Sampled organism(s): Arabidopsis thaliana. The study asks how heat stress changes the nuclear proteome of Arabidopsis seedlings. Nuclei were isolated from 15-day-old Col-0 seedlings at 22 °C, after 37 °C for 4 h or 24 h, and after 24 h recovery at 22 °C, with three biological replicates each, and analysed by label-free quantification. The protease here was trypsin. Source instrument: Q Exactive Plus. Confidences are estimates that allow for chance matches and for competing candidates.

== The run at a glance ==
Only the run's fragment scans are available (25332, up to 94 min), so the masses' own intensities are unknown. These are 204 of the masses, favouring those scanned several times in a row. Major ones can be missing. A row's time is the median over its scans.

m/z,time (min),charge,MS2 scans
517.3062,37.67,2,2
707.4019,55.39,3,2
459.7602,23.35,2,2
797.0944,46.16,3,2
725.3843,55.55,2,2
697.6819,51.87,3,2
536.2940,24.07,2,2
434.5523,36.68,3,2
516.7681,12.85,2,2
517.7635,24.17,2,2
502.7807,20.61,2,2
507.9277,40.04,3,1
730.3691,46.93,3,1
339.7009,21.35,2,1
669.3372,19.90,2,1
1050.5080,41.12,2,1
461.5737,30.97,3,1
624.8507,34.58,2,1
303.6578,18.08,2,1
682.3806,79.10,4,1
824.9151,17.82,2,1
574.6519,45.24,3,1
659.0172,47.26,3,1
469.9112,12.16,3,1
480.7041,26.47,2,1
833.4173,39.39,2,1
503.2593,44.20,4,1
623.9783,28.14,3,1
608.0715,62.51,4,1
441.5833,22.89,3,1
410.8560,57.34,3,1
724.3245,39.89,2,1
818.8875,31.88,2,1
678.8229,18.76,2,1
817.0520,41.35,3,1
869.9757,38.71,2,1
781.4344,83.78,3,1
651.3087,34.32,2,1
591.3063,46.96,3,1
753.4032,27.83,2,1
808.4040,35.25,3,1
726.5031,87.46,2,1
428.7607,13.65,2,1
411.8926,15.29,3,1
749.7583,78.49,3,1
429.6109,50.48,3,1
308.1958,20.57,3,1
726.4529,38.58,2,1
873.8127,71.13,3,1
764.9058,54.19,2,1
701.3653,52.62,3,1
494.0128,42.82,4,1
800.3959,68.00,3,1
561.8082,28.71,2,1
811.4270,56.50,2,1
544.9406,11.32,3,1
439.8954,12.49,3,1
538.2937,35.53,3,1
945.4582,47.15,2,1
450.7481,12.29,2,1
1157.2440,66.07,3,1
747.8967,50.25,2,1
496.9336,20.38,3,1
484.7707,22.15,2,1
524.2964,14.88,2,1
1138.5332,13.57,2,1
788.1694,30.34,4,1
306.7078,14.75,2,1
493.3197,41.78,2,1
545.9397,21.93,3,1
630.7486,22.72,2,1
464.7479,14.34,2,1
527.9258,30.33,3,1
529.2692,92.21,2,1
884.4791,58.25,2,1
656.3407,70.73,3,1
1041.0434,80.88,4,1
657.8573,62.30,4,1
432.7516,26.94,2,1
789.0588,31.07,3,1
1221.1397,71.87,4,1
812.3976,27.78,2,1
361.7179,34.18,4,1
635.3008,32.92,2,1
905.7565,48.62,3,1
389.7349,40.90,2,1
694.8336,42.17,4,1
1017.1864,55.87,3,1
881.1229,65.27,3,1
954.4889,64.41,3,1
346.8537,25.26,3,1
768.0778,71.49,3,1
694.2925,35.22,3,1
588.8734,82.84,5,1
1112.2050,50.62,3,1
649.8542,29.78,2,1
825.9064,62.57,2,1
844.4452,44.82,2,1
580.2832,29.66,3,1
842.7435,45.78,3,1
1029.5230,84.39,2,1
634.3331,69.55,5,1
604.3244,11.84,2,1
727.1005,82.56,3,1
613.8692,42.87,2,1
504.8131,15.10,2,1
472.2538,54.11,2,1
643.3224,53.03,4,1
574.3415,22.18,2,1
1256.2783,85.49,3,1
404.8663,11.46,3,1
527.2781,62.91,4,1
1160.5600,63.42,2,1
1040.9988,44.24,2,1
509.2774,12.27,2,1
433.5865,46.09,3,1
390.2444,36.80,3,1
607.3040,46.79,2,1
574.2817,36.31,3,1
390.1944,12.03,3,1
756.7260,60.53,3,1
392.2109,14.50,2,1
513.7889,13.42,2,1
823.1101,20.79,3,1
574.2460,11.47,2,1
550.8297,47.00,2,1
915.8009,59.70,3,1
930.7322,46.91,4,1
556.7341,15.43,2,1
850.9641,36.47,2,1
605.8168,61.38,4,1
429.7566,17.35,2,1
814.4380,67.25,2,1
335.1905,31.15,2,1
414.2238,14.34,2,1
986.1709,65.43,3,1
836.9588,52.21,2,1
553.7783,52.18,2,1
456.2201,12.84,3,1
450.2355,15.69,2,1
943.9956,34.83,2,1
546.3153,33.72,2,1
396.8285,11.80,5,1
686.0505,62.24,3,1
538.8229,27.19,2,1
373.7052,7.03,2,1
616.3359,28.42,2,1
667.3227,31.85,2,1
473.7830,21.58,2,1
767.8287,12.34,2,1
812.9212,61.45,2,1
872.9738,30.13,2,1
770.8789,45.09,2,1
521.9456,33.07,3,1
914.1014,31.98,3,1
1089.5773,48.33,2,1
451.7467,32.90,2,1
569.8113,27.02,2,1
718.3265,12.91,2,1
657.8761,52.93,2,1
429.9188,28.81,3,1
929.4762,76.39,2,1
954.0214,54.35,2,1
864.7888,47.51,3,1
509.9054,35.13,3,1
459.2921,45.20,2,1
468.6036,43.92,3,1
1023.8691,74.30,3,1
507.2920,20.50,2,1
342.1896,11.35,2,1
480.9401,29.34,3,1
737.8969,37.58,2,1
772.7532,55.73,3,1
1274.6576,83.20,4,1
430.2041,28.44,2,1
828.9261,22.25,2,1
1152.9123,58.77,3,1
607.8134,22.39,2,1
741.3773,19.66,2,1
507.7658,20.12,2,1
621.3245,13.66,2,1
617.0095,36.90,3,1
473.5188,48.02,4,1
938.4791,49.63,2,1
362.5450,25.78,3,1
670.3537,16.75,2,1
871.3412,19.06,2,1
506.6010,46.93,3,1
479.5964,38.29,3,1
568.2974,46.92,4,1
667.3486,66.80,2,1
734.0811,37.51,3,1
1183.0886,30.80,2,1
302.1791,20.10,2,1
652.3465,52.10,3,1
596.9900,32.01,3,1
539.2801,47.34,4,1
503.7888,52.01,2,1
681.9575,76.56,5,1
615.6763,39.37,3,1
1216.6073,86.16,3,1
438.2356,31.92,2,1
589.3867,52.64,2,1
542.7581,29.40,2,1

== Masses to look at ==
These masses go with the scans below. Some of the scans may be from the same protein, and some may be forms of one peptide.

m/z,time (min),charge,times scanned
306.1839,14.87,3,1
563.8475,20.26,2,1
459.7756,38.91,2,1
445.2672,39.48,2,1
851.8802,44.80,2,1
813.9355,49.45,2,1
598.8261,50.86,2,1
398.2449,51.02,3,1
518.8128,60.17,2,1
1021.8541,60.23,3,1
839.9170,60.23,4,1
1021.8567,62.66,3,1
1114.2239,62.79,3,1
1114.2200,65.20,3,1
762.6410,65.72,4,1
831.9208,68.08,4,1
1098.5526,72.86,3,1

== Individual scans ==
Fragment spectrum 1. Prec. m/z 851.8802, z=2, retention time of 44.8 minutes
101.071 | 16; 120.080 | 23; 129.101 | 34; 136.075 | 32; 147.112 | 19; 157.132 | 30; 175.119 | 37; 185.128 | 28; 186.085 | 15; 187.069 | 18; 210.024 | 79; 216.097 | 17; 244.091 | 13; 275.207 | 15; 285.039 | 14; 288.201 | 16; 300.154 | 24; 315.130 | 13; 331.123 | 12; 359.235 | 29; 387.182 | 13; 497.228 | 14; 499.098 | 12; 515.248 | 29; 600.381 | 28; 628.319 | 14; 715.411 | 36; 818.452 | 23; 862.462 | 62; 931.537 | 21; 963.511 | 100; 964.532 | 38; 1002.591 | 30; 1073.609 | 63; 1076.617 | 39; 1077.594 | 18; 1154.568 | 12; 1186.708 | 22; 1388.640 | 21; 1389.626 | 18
Peaks accounted for: -
Candidate sequences: no peptide assigned

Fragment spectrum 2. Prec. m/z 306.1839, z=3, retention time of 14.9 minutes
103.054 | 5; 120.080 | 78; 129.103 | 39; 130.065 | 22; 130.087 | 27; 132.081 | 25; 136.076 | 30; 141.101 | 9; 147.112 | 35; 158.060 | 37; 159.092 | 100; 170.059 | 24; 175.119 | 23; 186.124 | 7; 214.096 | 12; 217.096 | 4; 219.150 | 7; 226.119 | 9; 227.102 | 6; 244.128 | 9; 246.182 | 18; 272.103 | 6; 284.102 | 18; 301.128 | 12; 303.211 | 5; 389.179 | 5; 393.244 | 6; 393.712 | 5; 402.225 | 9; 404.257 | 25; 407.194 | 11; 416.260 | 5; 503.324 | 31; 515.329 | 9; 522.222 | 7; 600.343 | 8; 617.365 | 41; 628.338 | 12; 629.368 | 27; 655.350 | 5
Peaks accounted for:
175.119	y1 +R
303.211	y2 +K
404.257	y3 +T
503.324	y4 +V
617.365	y5 +N
402.225	y6^2 +W
600.343	y5-NH3
393.712	y6-NH3^2
159.092	Imm-W
Candidate sequences: {"IWNVTKR": "confident, 99%"}

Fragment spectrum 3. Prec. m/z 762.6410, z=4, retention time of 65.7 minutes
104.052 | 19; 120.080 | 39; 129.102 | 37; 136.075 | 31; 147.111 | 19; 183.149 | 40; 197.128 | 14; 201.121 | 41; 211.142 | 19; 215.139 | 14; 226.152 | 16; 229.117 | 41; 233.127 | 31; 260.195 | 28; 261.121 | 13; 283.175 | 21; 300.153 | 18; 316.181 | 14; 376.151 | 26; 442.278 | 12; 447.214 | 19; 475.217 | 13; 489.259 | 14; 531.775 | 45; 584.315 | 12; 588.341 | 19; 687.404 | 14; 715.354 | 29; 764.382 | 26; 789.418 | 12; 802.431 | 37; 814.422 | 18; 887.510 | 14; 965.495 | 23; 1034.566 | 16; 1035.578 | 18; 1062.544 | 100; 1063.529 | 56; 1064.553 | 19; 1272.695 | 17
Peaks accounted for:
147.111	y1 +K
260.195	y2 +L
489.259	y4 +ND
588.341	y5 +V
687.404	y6 +V
802.431	y7 +D
965.495	y8 +Y
1062.544	y9 +P
531.775	y9^2
1272.695	y11 +PI
283.175	b3 +GPK
584.315	b6 +PGF
715.354	b7 +M
814.422	b8 +V
129.102	y1-H2O
183.149	int PI-CO
197.128	int TL-H2O
201.121	int TV
211.142	int PI
215.139	int TL
226.152	int PK
229.117	int VE
233.127	int PY-CO
261.121	int PY
376.151	int PYD
475.217	int MTLE
104.052	Imm-M
120.080	Imm-F
136.075	Imm-Y
Candidate sequences: {"GPKPGFMVEGMTLETVTPIPYDVVNDLK": "probable, 90%"}

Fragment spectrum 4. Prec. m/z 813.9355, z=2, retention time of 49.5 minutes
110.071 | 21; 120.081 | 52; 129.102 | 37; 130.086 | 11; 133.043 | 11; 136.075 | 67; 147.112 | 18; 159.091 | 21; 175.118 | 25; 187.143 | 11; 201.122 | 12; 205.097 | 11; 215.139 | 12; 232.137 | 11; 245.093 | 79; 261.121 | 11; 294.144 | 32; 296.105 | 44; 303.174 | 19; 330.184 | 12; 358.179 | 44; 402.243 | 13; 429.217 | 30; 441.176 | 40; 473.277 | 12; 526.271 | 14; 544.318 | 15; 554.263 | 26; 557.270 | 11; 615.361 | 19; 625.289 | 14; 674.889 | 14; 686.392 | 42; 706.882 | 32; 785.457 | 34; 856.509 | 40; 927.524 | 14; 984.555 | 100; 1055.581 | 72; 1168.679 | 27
Peaks accounted for:
175.118	y1 +R
232.137	y2 +G
303.174	y3 +A
402.243	y4 +V
473.277	y5 +A
544.318	y6 +A
615.361	y7 +A
686.392	y8 +A
785.457	y9 +V
856.509	y10 +A
927.524	y11 +A
984.555	y12 +G
1055.581	y13 +A
1168.679	y14 +I
706.882	y16^2 +PM(+15.99)
294.144	b3-H2O
441.176	b4-H2O
554.263	b5-H2O
625.289	b6-H2O
245.093	int PM(+15.99)
358.179	int PM(+15.99)I
429.217	int PM(+15.99)IA
557.270	int PM(+15.99)IAGA
Candidate sequences: {"(+42.01)-ATPM(+15.99)IAGAAVAAAAVAGR": "confident, 99%"}

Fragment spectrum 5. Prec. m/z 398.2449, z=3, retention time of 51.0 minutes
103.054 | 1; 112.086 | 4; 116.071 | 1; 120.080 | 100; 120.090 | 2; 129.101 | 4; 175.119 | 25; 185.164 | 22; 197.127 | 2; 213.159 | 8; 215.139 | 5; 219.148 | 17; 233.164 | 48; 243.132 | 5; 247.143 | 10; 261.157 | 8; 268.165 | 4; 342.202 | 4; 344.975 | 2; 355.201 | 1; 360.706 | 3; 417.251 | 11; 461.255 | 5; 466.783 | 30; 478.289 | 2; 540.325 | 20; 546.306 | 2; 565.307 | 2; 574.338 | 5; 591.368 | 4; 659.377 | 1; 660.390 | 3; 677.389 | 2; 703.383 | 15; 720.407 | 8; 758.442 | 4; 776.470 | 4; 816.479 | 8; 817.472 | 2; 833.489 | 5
Peaks accounted for:
175.119	y1 +R
478.289	y3 +FR
591.368	y4 +I
720.407	y5 +E
360.706	y5^2
833.489	y6 +I
417.251	y6^2
466.783	y7^2 +V
540.325	y8^2 +F
261.157	b2 +LF
461.255	y3-NH3
574.338	y4-NH3
703.383	y5-NH3
816.479	y6-NH3
233.164	a2
185.164	int VI-CO
213.159	int VI
215.139	int IE-CO
219.148	int FV-CO
243.132	int IE
247.143	int FV
342.202	int VIE
112.086	Imm-R-NH3
120.080	Imm-F
Candidate sequences: {"LFVIEIFRR": "confident, 99%"}

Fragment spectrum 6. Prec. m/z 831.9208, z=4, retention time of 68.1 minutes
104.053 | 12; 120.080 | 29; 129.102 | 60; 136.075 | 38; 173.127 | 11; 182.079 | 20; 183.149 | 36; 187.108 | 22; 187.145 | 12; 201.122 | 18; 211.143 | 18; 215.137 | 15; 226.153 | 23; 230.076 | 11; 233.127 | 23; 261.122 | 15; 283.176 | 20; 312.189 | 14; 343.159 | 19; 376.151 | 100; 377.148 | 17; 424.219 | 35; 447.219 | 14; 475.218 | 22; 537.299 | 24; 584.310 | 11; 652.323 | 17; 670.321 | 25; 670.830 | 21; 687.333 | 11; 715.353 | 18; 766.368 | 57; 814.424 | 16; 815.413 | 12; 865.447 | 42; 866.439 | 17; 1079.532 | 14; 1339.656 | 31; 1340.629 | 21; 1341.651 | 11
Against scan 3, the neutral mass is about 277.12 Da heavier. The peaks in common include that scan's b3, b6, b7 and b8. Moved by the same mass, divided by the ion's charge: that scan's y4 to 766.368 (y7 here), y5 to 865.447 (y8 here), y7 to 1079.532 (y10 here), y9 to 1339.656 (y12 here), y9^2 to 670.321 (y12^2 here).
Peaks accounted for:
182.079	y1 +Y
424.219	y4 +KGG
537.299	y5 +L
652.323	y6 +D
766.368	y7 +N
865.447	y8 +V
1079.532	y10 +DV
1339.656	y12 +PY
670.321	y12^2
283.176	b3 +GPK
584.310	b6 +PGF
715.353	b7 +M
814.424	b8 +V
866.439	y16-H2O^2
173.127	int TV-CO
183.149	int PI-CO
187.145	int TL-CO
201.122	int TV
211.143	int PI
215.137	int TL
226.153	int PK
230.076	int ND
233.127	int PY-CO
261.122	int PY
312.189	int TPI
343.159	int NDL
376.151	int PYD
475.218	int MTLE
104.053	Imm-M
120.080	Imm-F
136.075	Imm-Y
Candidate sequences: {"GPKPGFMVEGMTLETVTPIPYDVVNDLKGGY": "probable, 90%"}

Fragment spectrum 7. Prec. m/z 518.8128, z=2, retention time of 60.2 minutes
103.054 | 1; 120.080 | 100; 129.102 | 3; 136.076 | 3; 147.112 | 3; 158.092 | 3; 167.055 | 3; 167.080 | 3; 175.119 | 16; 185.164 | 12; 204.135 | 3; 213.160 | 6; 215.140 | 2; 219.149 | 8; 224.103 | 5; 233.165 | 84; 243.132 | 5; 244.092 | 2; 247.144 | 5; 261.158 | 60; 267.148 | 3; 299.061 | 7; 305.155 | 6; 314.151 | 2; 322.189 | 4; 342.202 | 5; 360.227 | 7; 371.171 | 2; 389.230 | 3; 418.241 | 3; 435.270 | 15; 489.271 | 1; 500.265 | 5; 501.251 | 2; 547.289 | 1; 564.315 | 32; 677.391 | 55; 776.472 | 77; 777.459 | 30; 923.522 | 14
Compared with scan 5, this peptide measures about 156.10 Da lighter. Recurring here: scan 5's b2 and y1. Moved by the same mass: scan 5's y3 to 322.189 (y2 here), y4 to 435.270 (y3 here), y5 to 564.315 (y4 here), y6 to 677.391 (y5 here).
Peaks accounted for:
175.119	y1 +R
322.189	y2 +F
435.270	y3 +I
564.315	y4 +E
677.391	y5 +I
776.472	y6 +V
923.522	y7 +F
261.158	b2 +LF
360.227	b3 +V
158.092	y1-NH3
305.155	y2-NH3
418.241	y3-NH3
547.289	y4-NH3
233.165	a2
185.164	int VI-CO
213.160	int VI
215.140	int IE-CO
219.149	int FV-CO
243.132	int IE
247.144	int FV
342.202	int VIE
489.271	int FVIE
120.080	Imm-F
Candidate sequences: {"LFVIEIFR": "confident, 99%"}

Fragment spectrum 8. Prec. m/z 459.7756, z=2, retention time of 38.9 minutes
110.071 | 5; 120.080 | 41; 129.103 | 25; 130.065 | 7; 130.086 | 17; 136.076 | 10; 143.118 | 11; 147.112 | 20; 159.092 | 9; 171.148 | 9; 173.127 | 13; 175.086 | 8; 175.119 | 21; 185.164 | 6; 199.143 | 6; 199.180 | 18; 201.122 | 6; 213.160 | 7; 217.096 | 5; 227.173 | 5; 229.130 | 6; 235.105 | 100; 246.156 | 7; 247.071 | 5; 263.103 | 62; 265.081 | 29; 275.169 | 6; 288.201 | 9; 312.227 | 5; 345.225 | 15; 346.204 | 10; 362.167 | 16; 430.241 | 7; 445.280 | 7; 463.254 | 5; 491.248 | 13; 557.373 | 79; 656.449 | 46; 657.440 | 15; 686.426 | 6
Peaks accounted for:
175.119	y1 +R
246.156	y2 +A
345.225	y3 +V
557.373	y5 +VL
656.449	y6 +V
263.103	b2 +DF
362.167	b3 +V
229.130	y2-NH3
235.105	a2
171.148	int VV-CO
185.164	int VL-CO
199.143	int VV
213.160	int VL
312.227	int VVL
120.080	Imm-F
Candidate sequences: {"DFVVLVAR": "confident, 99%"}

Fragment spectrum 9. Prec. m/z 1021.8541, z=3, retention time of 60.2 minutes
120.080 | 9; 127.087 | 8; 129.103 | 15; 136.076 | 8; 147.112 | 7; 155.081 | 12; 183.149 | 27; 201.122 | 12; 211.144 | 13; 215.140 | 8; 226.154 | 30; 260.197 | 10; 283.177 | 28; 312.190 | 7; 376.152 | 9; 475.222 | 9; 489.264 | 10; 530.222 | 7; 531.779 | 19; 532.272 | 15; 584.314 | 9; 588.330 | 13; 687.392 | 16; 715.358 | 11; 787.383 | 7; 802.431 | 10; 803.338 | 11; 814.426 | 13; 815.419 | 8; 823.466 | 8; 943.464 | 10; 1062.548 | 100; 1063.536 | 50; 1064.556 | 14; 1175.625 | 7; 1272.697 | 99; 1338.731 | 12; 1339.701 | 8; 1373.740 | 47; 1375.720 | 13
Compared with scan 3, this peptide measures about 16.01 Da heavier. Shared peaks include that scan's y2, y4, y5, y6, y7, y9, y9^2 and y11.
Peaks accounted for:
147.112	y1 +K
260.197	y2 +L
489.264	y4 +ND
588.330	y5 +V
687.392	y6 +V
802.431	y7 +D
1062.548	y9 +PY
531.779	y9^2
1175.625	y10 +I
1272.697	y11 +P
1373.740	y12 +T
155.081	b2 +GP
283.177	b3 +K
584.314	b6 +PGF
715.358	b7 +M
814.426	b8 +V
943.464	b9 +E
129.103	y1-H2O
787.383	b15-H2O^2
127.087	a2
183.149	int PI-CO
201.122	int TV
211.144	int PI
215.140	int TL
226.154	int PK
312.190	int TPI
376.152	int PYD
120.080	Imm-F
136.076	Imm-Y
Candidate sequences: {"GPKPGFMVEGM(+15.99)TLETVTPIPYDVVNDLK": "confident, 99%"}

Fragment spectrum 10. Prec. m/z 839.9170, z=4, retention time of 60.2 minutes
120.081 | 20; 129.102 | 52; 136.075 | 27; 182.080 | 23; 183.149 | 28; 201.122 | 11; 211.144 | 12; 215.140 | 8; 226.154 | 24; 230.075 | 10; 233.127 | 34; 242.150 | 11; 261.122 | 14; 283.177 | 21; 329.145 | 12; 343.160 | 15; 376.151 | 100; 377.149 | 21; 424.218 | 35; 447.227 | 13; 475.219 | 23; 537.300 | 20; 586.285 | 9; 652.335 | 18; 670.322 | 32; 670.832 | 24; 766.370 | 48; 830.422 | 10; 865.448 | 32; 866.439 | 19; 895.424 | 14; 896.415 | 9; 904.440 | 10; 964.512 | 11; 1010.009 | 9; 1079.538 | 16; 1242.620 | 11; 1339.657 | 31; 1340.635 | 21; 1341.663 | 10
Compared with scan 6, this peptide measures about 31.98 Da heavier. Shared peaks include that scan's y4, y5, y6, y7, y8, y10, y12 and y12^2.
Peaks accounted for:
182.080	y1 +Y
424.218	y4 +KGG
537.300	y5 +L
652.335	y6 +D
766.370	y7 +N
865.448	y8 +V
964.512	y9 +V
1079.538	y10 +D
1242.620	y11 +Y
1339.657	y12 +P
670.322	y12^2
283.177	b3 +GPK
830.422	b8
904.440	b17^2
866.439	y16-H2O^2
895.424	b17-H2O^2
183.149	int PI-CO
201.122	int TV
211.144	int PI
215.140	int TL
226.154	int PK
230.075	int ND
233.127	int PY-CO
261.122	int PY
329.145	int VND
343.160	int NDL
376.151	int M(+15.99)VE
475.219	int PYDV
586.285	int PIPYD
120.081	Imm-F
136.075	Imm-Y
Candidate sequences: {"GPKPGFM(+15.99)VEGM(+15.99)TLETVTPIPYDVVNDLKGGY": "probable, 90%"}

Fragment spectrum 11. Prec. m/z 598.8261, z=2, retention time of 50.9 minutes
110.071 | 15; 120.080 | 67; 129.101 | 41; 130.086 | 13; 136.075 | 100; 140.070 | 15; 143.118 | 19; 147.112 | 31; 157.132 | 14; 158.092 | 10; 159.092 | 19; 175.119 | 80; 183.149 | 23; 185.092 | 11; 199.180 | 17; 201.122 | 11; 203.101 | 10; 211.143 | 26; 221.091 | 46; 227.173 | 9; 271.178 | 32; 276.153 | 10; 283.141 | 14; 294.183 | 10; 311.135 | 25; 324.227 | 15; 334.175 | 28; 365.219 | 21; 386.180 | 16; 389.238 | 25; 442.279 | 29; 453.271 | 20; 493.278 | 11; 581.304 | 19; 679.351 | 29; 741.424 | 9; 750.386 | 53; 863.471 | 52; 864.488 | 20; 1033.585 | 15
Peaks accounted for:
147.112	y1 +K
294.183	y2 +F
365.219	y3 +A
493.278	y4 +Q
679.351	y5 +W
750.386	y6 +A
863.471	y7 +L
1033.585	y9 +GI
221.091	b2 +YG
334.175	b3 +I
129.101	y1-H2O
130.086	y1-NH3
199.180	int IL-CO
227.173	int IL
386.180	int AWQ
120.080	Imm-F
136.075	Imm-Y
159.092	Imm-W
Candidate sequences: {"YGILAWQAFK": "confident, 99%"}

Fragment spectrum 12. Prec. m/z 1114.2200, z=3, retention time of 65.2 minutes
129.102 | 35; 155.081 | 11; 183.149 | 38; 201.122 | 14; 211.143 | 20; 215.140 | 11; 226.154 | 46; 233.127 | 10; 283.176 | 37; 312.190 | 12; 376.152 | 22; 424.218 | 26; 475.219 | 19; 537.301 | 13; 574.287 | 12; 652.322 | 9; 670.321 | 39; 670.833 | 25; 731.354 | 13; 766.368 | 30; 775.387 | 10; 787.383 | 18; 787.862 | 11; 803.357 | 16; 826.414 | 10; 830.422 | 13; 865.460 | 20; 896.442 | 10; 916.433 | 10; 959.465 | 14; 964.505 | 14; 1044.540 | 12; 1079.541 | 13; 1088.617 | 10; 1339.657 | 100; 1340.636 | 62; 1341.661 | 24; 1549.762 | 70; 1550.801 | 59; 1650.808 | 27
Compared with scan 10, the neutral mass is about 16.00 Da lighter. The peaks in common include scan 10's y4, y5, y6, y7, y9, y10, y12 and y12^2. Moved by the same mass, divided by the ion's charge: scan 10's b17^2 to 896.442.
Peaks accounted for:
424.218	y4
537.301	y5 +L
652.322	y6 +D
766.368	y7 +N
964.505	y9 +VV
1079.541	y10 +D
1339.657	y12 +PY
670.321	y12^2
1549.762	y14 +PI
775.387	y14^2
1650.808	y15 +T
155.081	b2 +GP
283.176	b3 +K
731.354	b7
830.422	b8 +V
959.465	b9 +E
896.442	b17^2
787.383	b15-H2O^2
787.862	b15-NH3^2
183.149	int PI-CO
201.122	int TV
211.143	int PI
215.140	int TL
226.154	int PK
312.190	int TPI
376.152	int M(+15.99)VE
475.219	int MTLE
574.287	int PYDVV
Candidate sequences: {"GPKPGFM(+15.99)VEGMTLETVTPIPYDVVNDLKGGY": "probable, 90%"}

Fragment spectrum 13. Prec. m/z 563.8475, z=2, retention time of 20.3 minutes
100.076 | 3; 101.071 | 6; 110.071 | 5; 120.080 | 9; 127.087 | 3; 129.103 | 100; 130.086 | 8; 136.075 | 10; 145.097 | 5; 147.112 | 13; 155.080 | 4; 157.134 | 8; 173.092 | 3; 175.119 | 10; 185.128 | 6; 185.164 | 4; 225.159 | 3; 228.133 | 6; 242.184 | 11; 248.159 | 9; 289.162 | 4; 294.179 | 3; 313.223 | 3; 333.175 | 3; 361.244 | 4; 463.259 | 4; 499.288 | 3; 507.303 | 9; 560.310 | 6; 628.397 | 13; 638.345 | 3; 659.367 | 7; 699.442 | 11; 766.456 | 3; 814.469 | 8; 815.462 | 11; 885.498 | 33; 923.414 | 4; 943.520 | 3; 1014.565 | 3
Peaks accounted for:
147.112	y1 +K
248.159	y2 +T
361.244	y3 +I
628.397	y6 +PGL
699.442	y7 +A
814.469	y8 +D
885.498	y9 +A
507.303	y10^2 +K
242.184	b2 +LK
313.223	b3 +A
499.288	b5 +DA
766.456	b8 +PGL
129.103	y1-H2O
130.086	y1-NH3
225.159	b2-NH3
Candidate sequences: {"LKADAPGLITK": "confident, 99%"}

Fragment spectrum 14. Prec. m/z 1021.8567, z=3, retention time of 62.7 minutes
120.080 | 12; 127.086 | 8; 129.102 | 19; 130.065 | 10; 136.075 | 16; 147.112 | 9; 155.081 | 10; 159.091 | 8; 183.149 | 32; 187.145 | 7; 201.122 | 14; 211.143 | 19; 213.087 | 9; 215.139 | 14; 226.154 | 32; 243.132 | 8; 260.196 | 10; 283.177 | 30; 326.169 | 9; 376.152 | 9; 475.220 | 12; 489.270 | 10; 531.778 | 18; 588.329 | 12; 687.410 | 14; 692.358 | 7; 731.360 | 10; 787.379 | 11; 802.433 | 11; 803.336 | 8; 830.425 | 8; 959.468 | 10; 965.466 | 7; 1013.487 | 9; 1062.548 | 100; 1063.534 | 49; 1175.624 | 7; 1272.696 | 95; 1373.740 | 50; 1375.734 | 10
Same precursor as scan 9, but 2 min later. A modification may sit on another residue here, which would move the fragments between the two sites. Recurring here: that scan's y4, y5, y7, y9, y9^2, y10, y11 and y12.
Peaks accounted for:
147.112	y1 +K
260.196	y2 +L
489.270	y4 +ND
588.329	y5 +V
687.410	y6 +V
802.433	y7 +D
1062.548	y9 +PY
531.778	y9^2
1175.624	y10 +I
1272.696	y11 +P
1373.740	y12 +T
155.081	b2 +GP
283.177	b3 +K
731.360	b7
830.425	b8 +V
959.468	b9 +E
129.102	y1-H2O
787.379	b15-H2O^2
127.086	a2
183.149	int PI-CO
187.145	int TL-CO
201.122	int TV
211.143	int PI
215.139	int TL
226.154	int PK
243.132	int LE
376.152	int M(+15.99)VE
475.220	int MTLE
120.080	Imm-F
136.075	Imm-Y
Candidate sequences: {"GPKPGFM(+15.99)VEGMTLETVTPIPYDVVNDLK": "confident, 99%"}

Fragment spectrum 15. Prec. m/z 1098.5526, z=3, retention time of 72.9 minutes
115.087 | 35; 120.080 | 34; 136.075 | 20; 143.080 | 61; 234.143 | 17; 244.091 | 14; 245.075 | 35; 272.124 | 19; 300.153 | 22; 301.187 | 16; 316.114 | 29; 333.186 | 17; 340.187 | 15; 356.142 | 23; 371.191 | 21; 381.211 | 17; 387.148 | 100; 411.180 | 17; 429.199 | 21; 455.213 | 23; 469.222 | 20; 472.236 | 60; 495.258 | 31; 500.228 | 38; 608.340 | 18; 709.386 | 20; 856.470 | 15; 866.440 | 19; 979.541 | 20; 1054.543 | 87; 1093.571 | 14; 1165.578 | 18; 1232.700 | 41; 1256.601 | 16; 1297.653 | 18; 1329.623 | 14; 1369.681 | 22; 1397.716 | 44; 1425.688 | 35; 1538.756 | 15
Peaks accounted for:
234.143	y2 +SK
381.211	y3 +F
495.258	y4 +N
608.340	y5 +L
709.386	y6 +T
856.470	y7 +F
1054.543	y9 +PT
1297.653	y11 +DQ
1425.688	y13 +GA
1538.756	y14 +L
1397.716	y24^2
143.080	b2 +AA
272.124	b3 +E
387.148	b4 +D
500.228	b5 +L
1165.578	y10-NH3
115.087	a2
472.236	a5
244.091	int DQ
245.075	int ED
316.114	int AED
356.142	int PEE
455.213	int EDLP
120.080	Imm-F
136.075	Imm-Y
Candidate sequences: {"AAEDLPEELIFHINYLGADQPTFTLNFSK": "confident, 99%"}

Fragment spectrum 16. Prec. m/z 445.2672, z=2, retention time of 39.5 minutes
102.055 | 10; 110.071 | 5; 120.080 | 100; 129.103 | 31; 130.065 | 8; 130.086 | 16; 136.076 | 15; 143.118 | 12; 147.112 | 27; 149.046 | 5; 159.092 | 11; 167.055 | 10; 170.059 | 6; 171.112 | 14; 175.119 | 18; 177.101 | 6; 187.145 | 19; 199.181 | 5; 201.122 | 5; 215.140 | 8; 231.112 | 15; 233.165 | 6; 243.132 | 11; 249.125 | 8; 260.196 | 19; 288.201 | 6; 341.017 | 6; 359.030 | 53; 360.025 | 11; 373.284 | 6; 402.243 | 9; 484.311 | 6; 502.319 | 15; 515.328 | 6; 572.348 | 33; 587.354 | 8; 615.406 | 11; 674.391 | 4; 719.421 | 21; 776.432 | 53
Peaks accounted for:
175.119	y1 +R
288.201	y2 +L
402.243	y3 +N
515.328	y4 +I
572.348	y5 +G
719.421	y6 +F
776.432	y7 +G
171.112	b2 +IG
143.118	a2
120.080	Imm-F
Candidate sequences: {"IGFGINLR": "confident, 99%"}

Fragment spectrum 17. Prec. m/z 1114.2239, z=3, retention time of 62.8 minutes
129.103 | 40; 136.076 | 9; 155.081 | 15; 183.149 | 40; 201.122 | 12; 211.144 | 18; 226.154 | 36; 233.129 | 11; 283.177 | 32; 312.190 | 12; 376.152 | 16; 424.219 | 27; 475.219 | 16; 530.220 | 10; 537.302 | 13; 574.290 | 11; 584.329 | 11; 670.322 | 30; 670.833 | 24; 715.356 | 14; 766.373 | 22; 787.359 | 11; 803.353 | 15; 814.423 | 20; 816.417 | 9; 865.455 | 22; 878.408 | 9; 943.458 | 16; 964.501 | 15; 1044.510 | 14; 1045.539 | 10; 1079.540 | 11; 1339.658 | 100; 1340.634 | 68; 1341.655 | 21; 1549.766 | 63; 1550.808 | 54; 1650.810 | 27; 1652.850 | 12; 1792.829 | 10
The same precursor as scan 12, but 2 min earlier. A modification may sit on another residue here, which would move the fragments between the two sites. Recurring here: that scan's y5, y7, y9, y10, y12, y12^2, y14 and y15.
Peaks accounted for:
424.219	y4
537.302	y5 +L
766.373	y7 +ND
865.455	y8 +V
964.501	y9 +V
1079.540	y10 +D
1339.658	y12 +PY
670.322	y12^2
1549.766	y14 +PI
1650.810	y15 +T
155.081	b2 +GP
283.177	b3 +K
584.329	b6 +PGF
715.356	b7 +M
814.423	b8 +V
943.458	b9 +E
787.359	b15-H2O^2
183.149	int PI-CO
201.122	int TV
211.144	int PI
226.154	int PK
312.190	int TPI
376.152	int PYD
475.219	int PYDV
574.290	int PYDVV
136.076	Imm-Y
Candidate sequences: {"GPKPGFMVEGM(+15.99)TLETVTPIPYDVVNDLKGGY": "confident, 99%"}

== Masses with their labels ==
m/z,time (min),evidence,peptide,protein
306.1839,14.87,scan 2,IWNVTKR,RPL21A (or a close relative)
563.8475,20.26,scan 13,LKADAPGLITK,CYP74A
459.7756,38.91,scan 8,DFVVLVAR,CYP74A
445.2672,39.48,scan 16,IGFGINLR,CYP71B28
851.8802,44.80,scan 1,unknown,-
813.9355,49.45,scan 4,(+42.01)-ATPM(+15.99)IAGAAVAAAAVAGR,TIM14-3
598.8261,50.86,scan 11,YGILAWQAFK,TIM14-3
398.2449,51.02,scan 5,LFVIEIFRR,CYP74A
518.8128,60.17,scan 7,LFVIEIFR,CYP74A
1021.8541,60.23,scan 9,GPKPGFMVEGM(+15.99)TLETVTPIPYDVVNDLK,RPL21A (or a close relative)
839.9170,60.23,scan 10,GPKPGFM(+15.99)VEGM(+15.99)TLETVTPIPYDVVNDLKGGY,RPL21A (or a close relative)
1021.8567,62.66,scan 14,GPKPGFM(+15.99)VEGMTLETVTPIPYDVVNDLK,RPL21A (or a close relative)
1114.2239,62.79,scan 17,GPKPGFMVEGM(+15.99)TLETVTPIPYDVVNDLKGGY,RPL21A (or a close relative)
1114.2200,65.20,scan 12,GPKPGFM(+15.99)VEGMTLETVTPIPYDVVNDLKGGY,RPL21A (or a close relative)
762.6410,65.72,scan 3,GPKPGFMVEGMTLETVTPIPYDVVNDLK,RPL21A (or a close relative)
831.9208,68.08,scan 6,GPKPGFMVEGMTLETVTPIPYDVVNDLKGGY,RPL21A (or a close relative)
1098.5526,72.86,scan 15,AAEDLPEELIFHINYLGADQPTFTLNFSK,GAD2

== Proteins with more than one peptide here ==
- Scans 2, 3, 6, 9, 10, 12, 14 and 17: 3 peptides of Large ribosomal subunit protein eL21z/eL21y (RPL21A, Q43291). These scans cover residues 64-70 and 134-164 of its 164 residues. Each could also come from a close relative.
- Scans 4 and 11: 2 peptides of Mitochondrial import inner membrane translocase subunit TIM14-3 (TIM14-3, Q9LYY2). These scans cover residues 2-29 of its 112 residues.
- Scans 5, 7, 8 and 13: 4 peptides of Allene oxide synthase, chloroplastic (CYP74A, Q96242). These scans cover residues 235-245 and 475-491 of its 518 residues.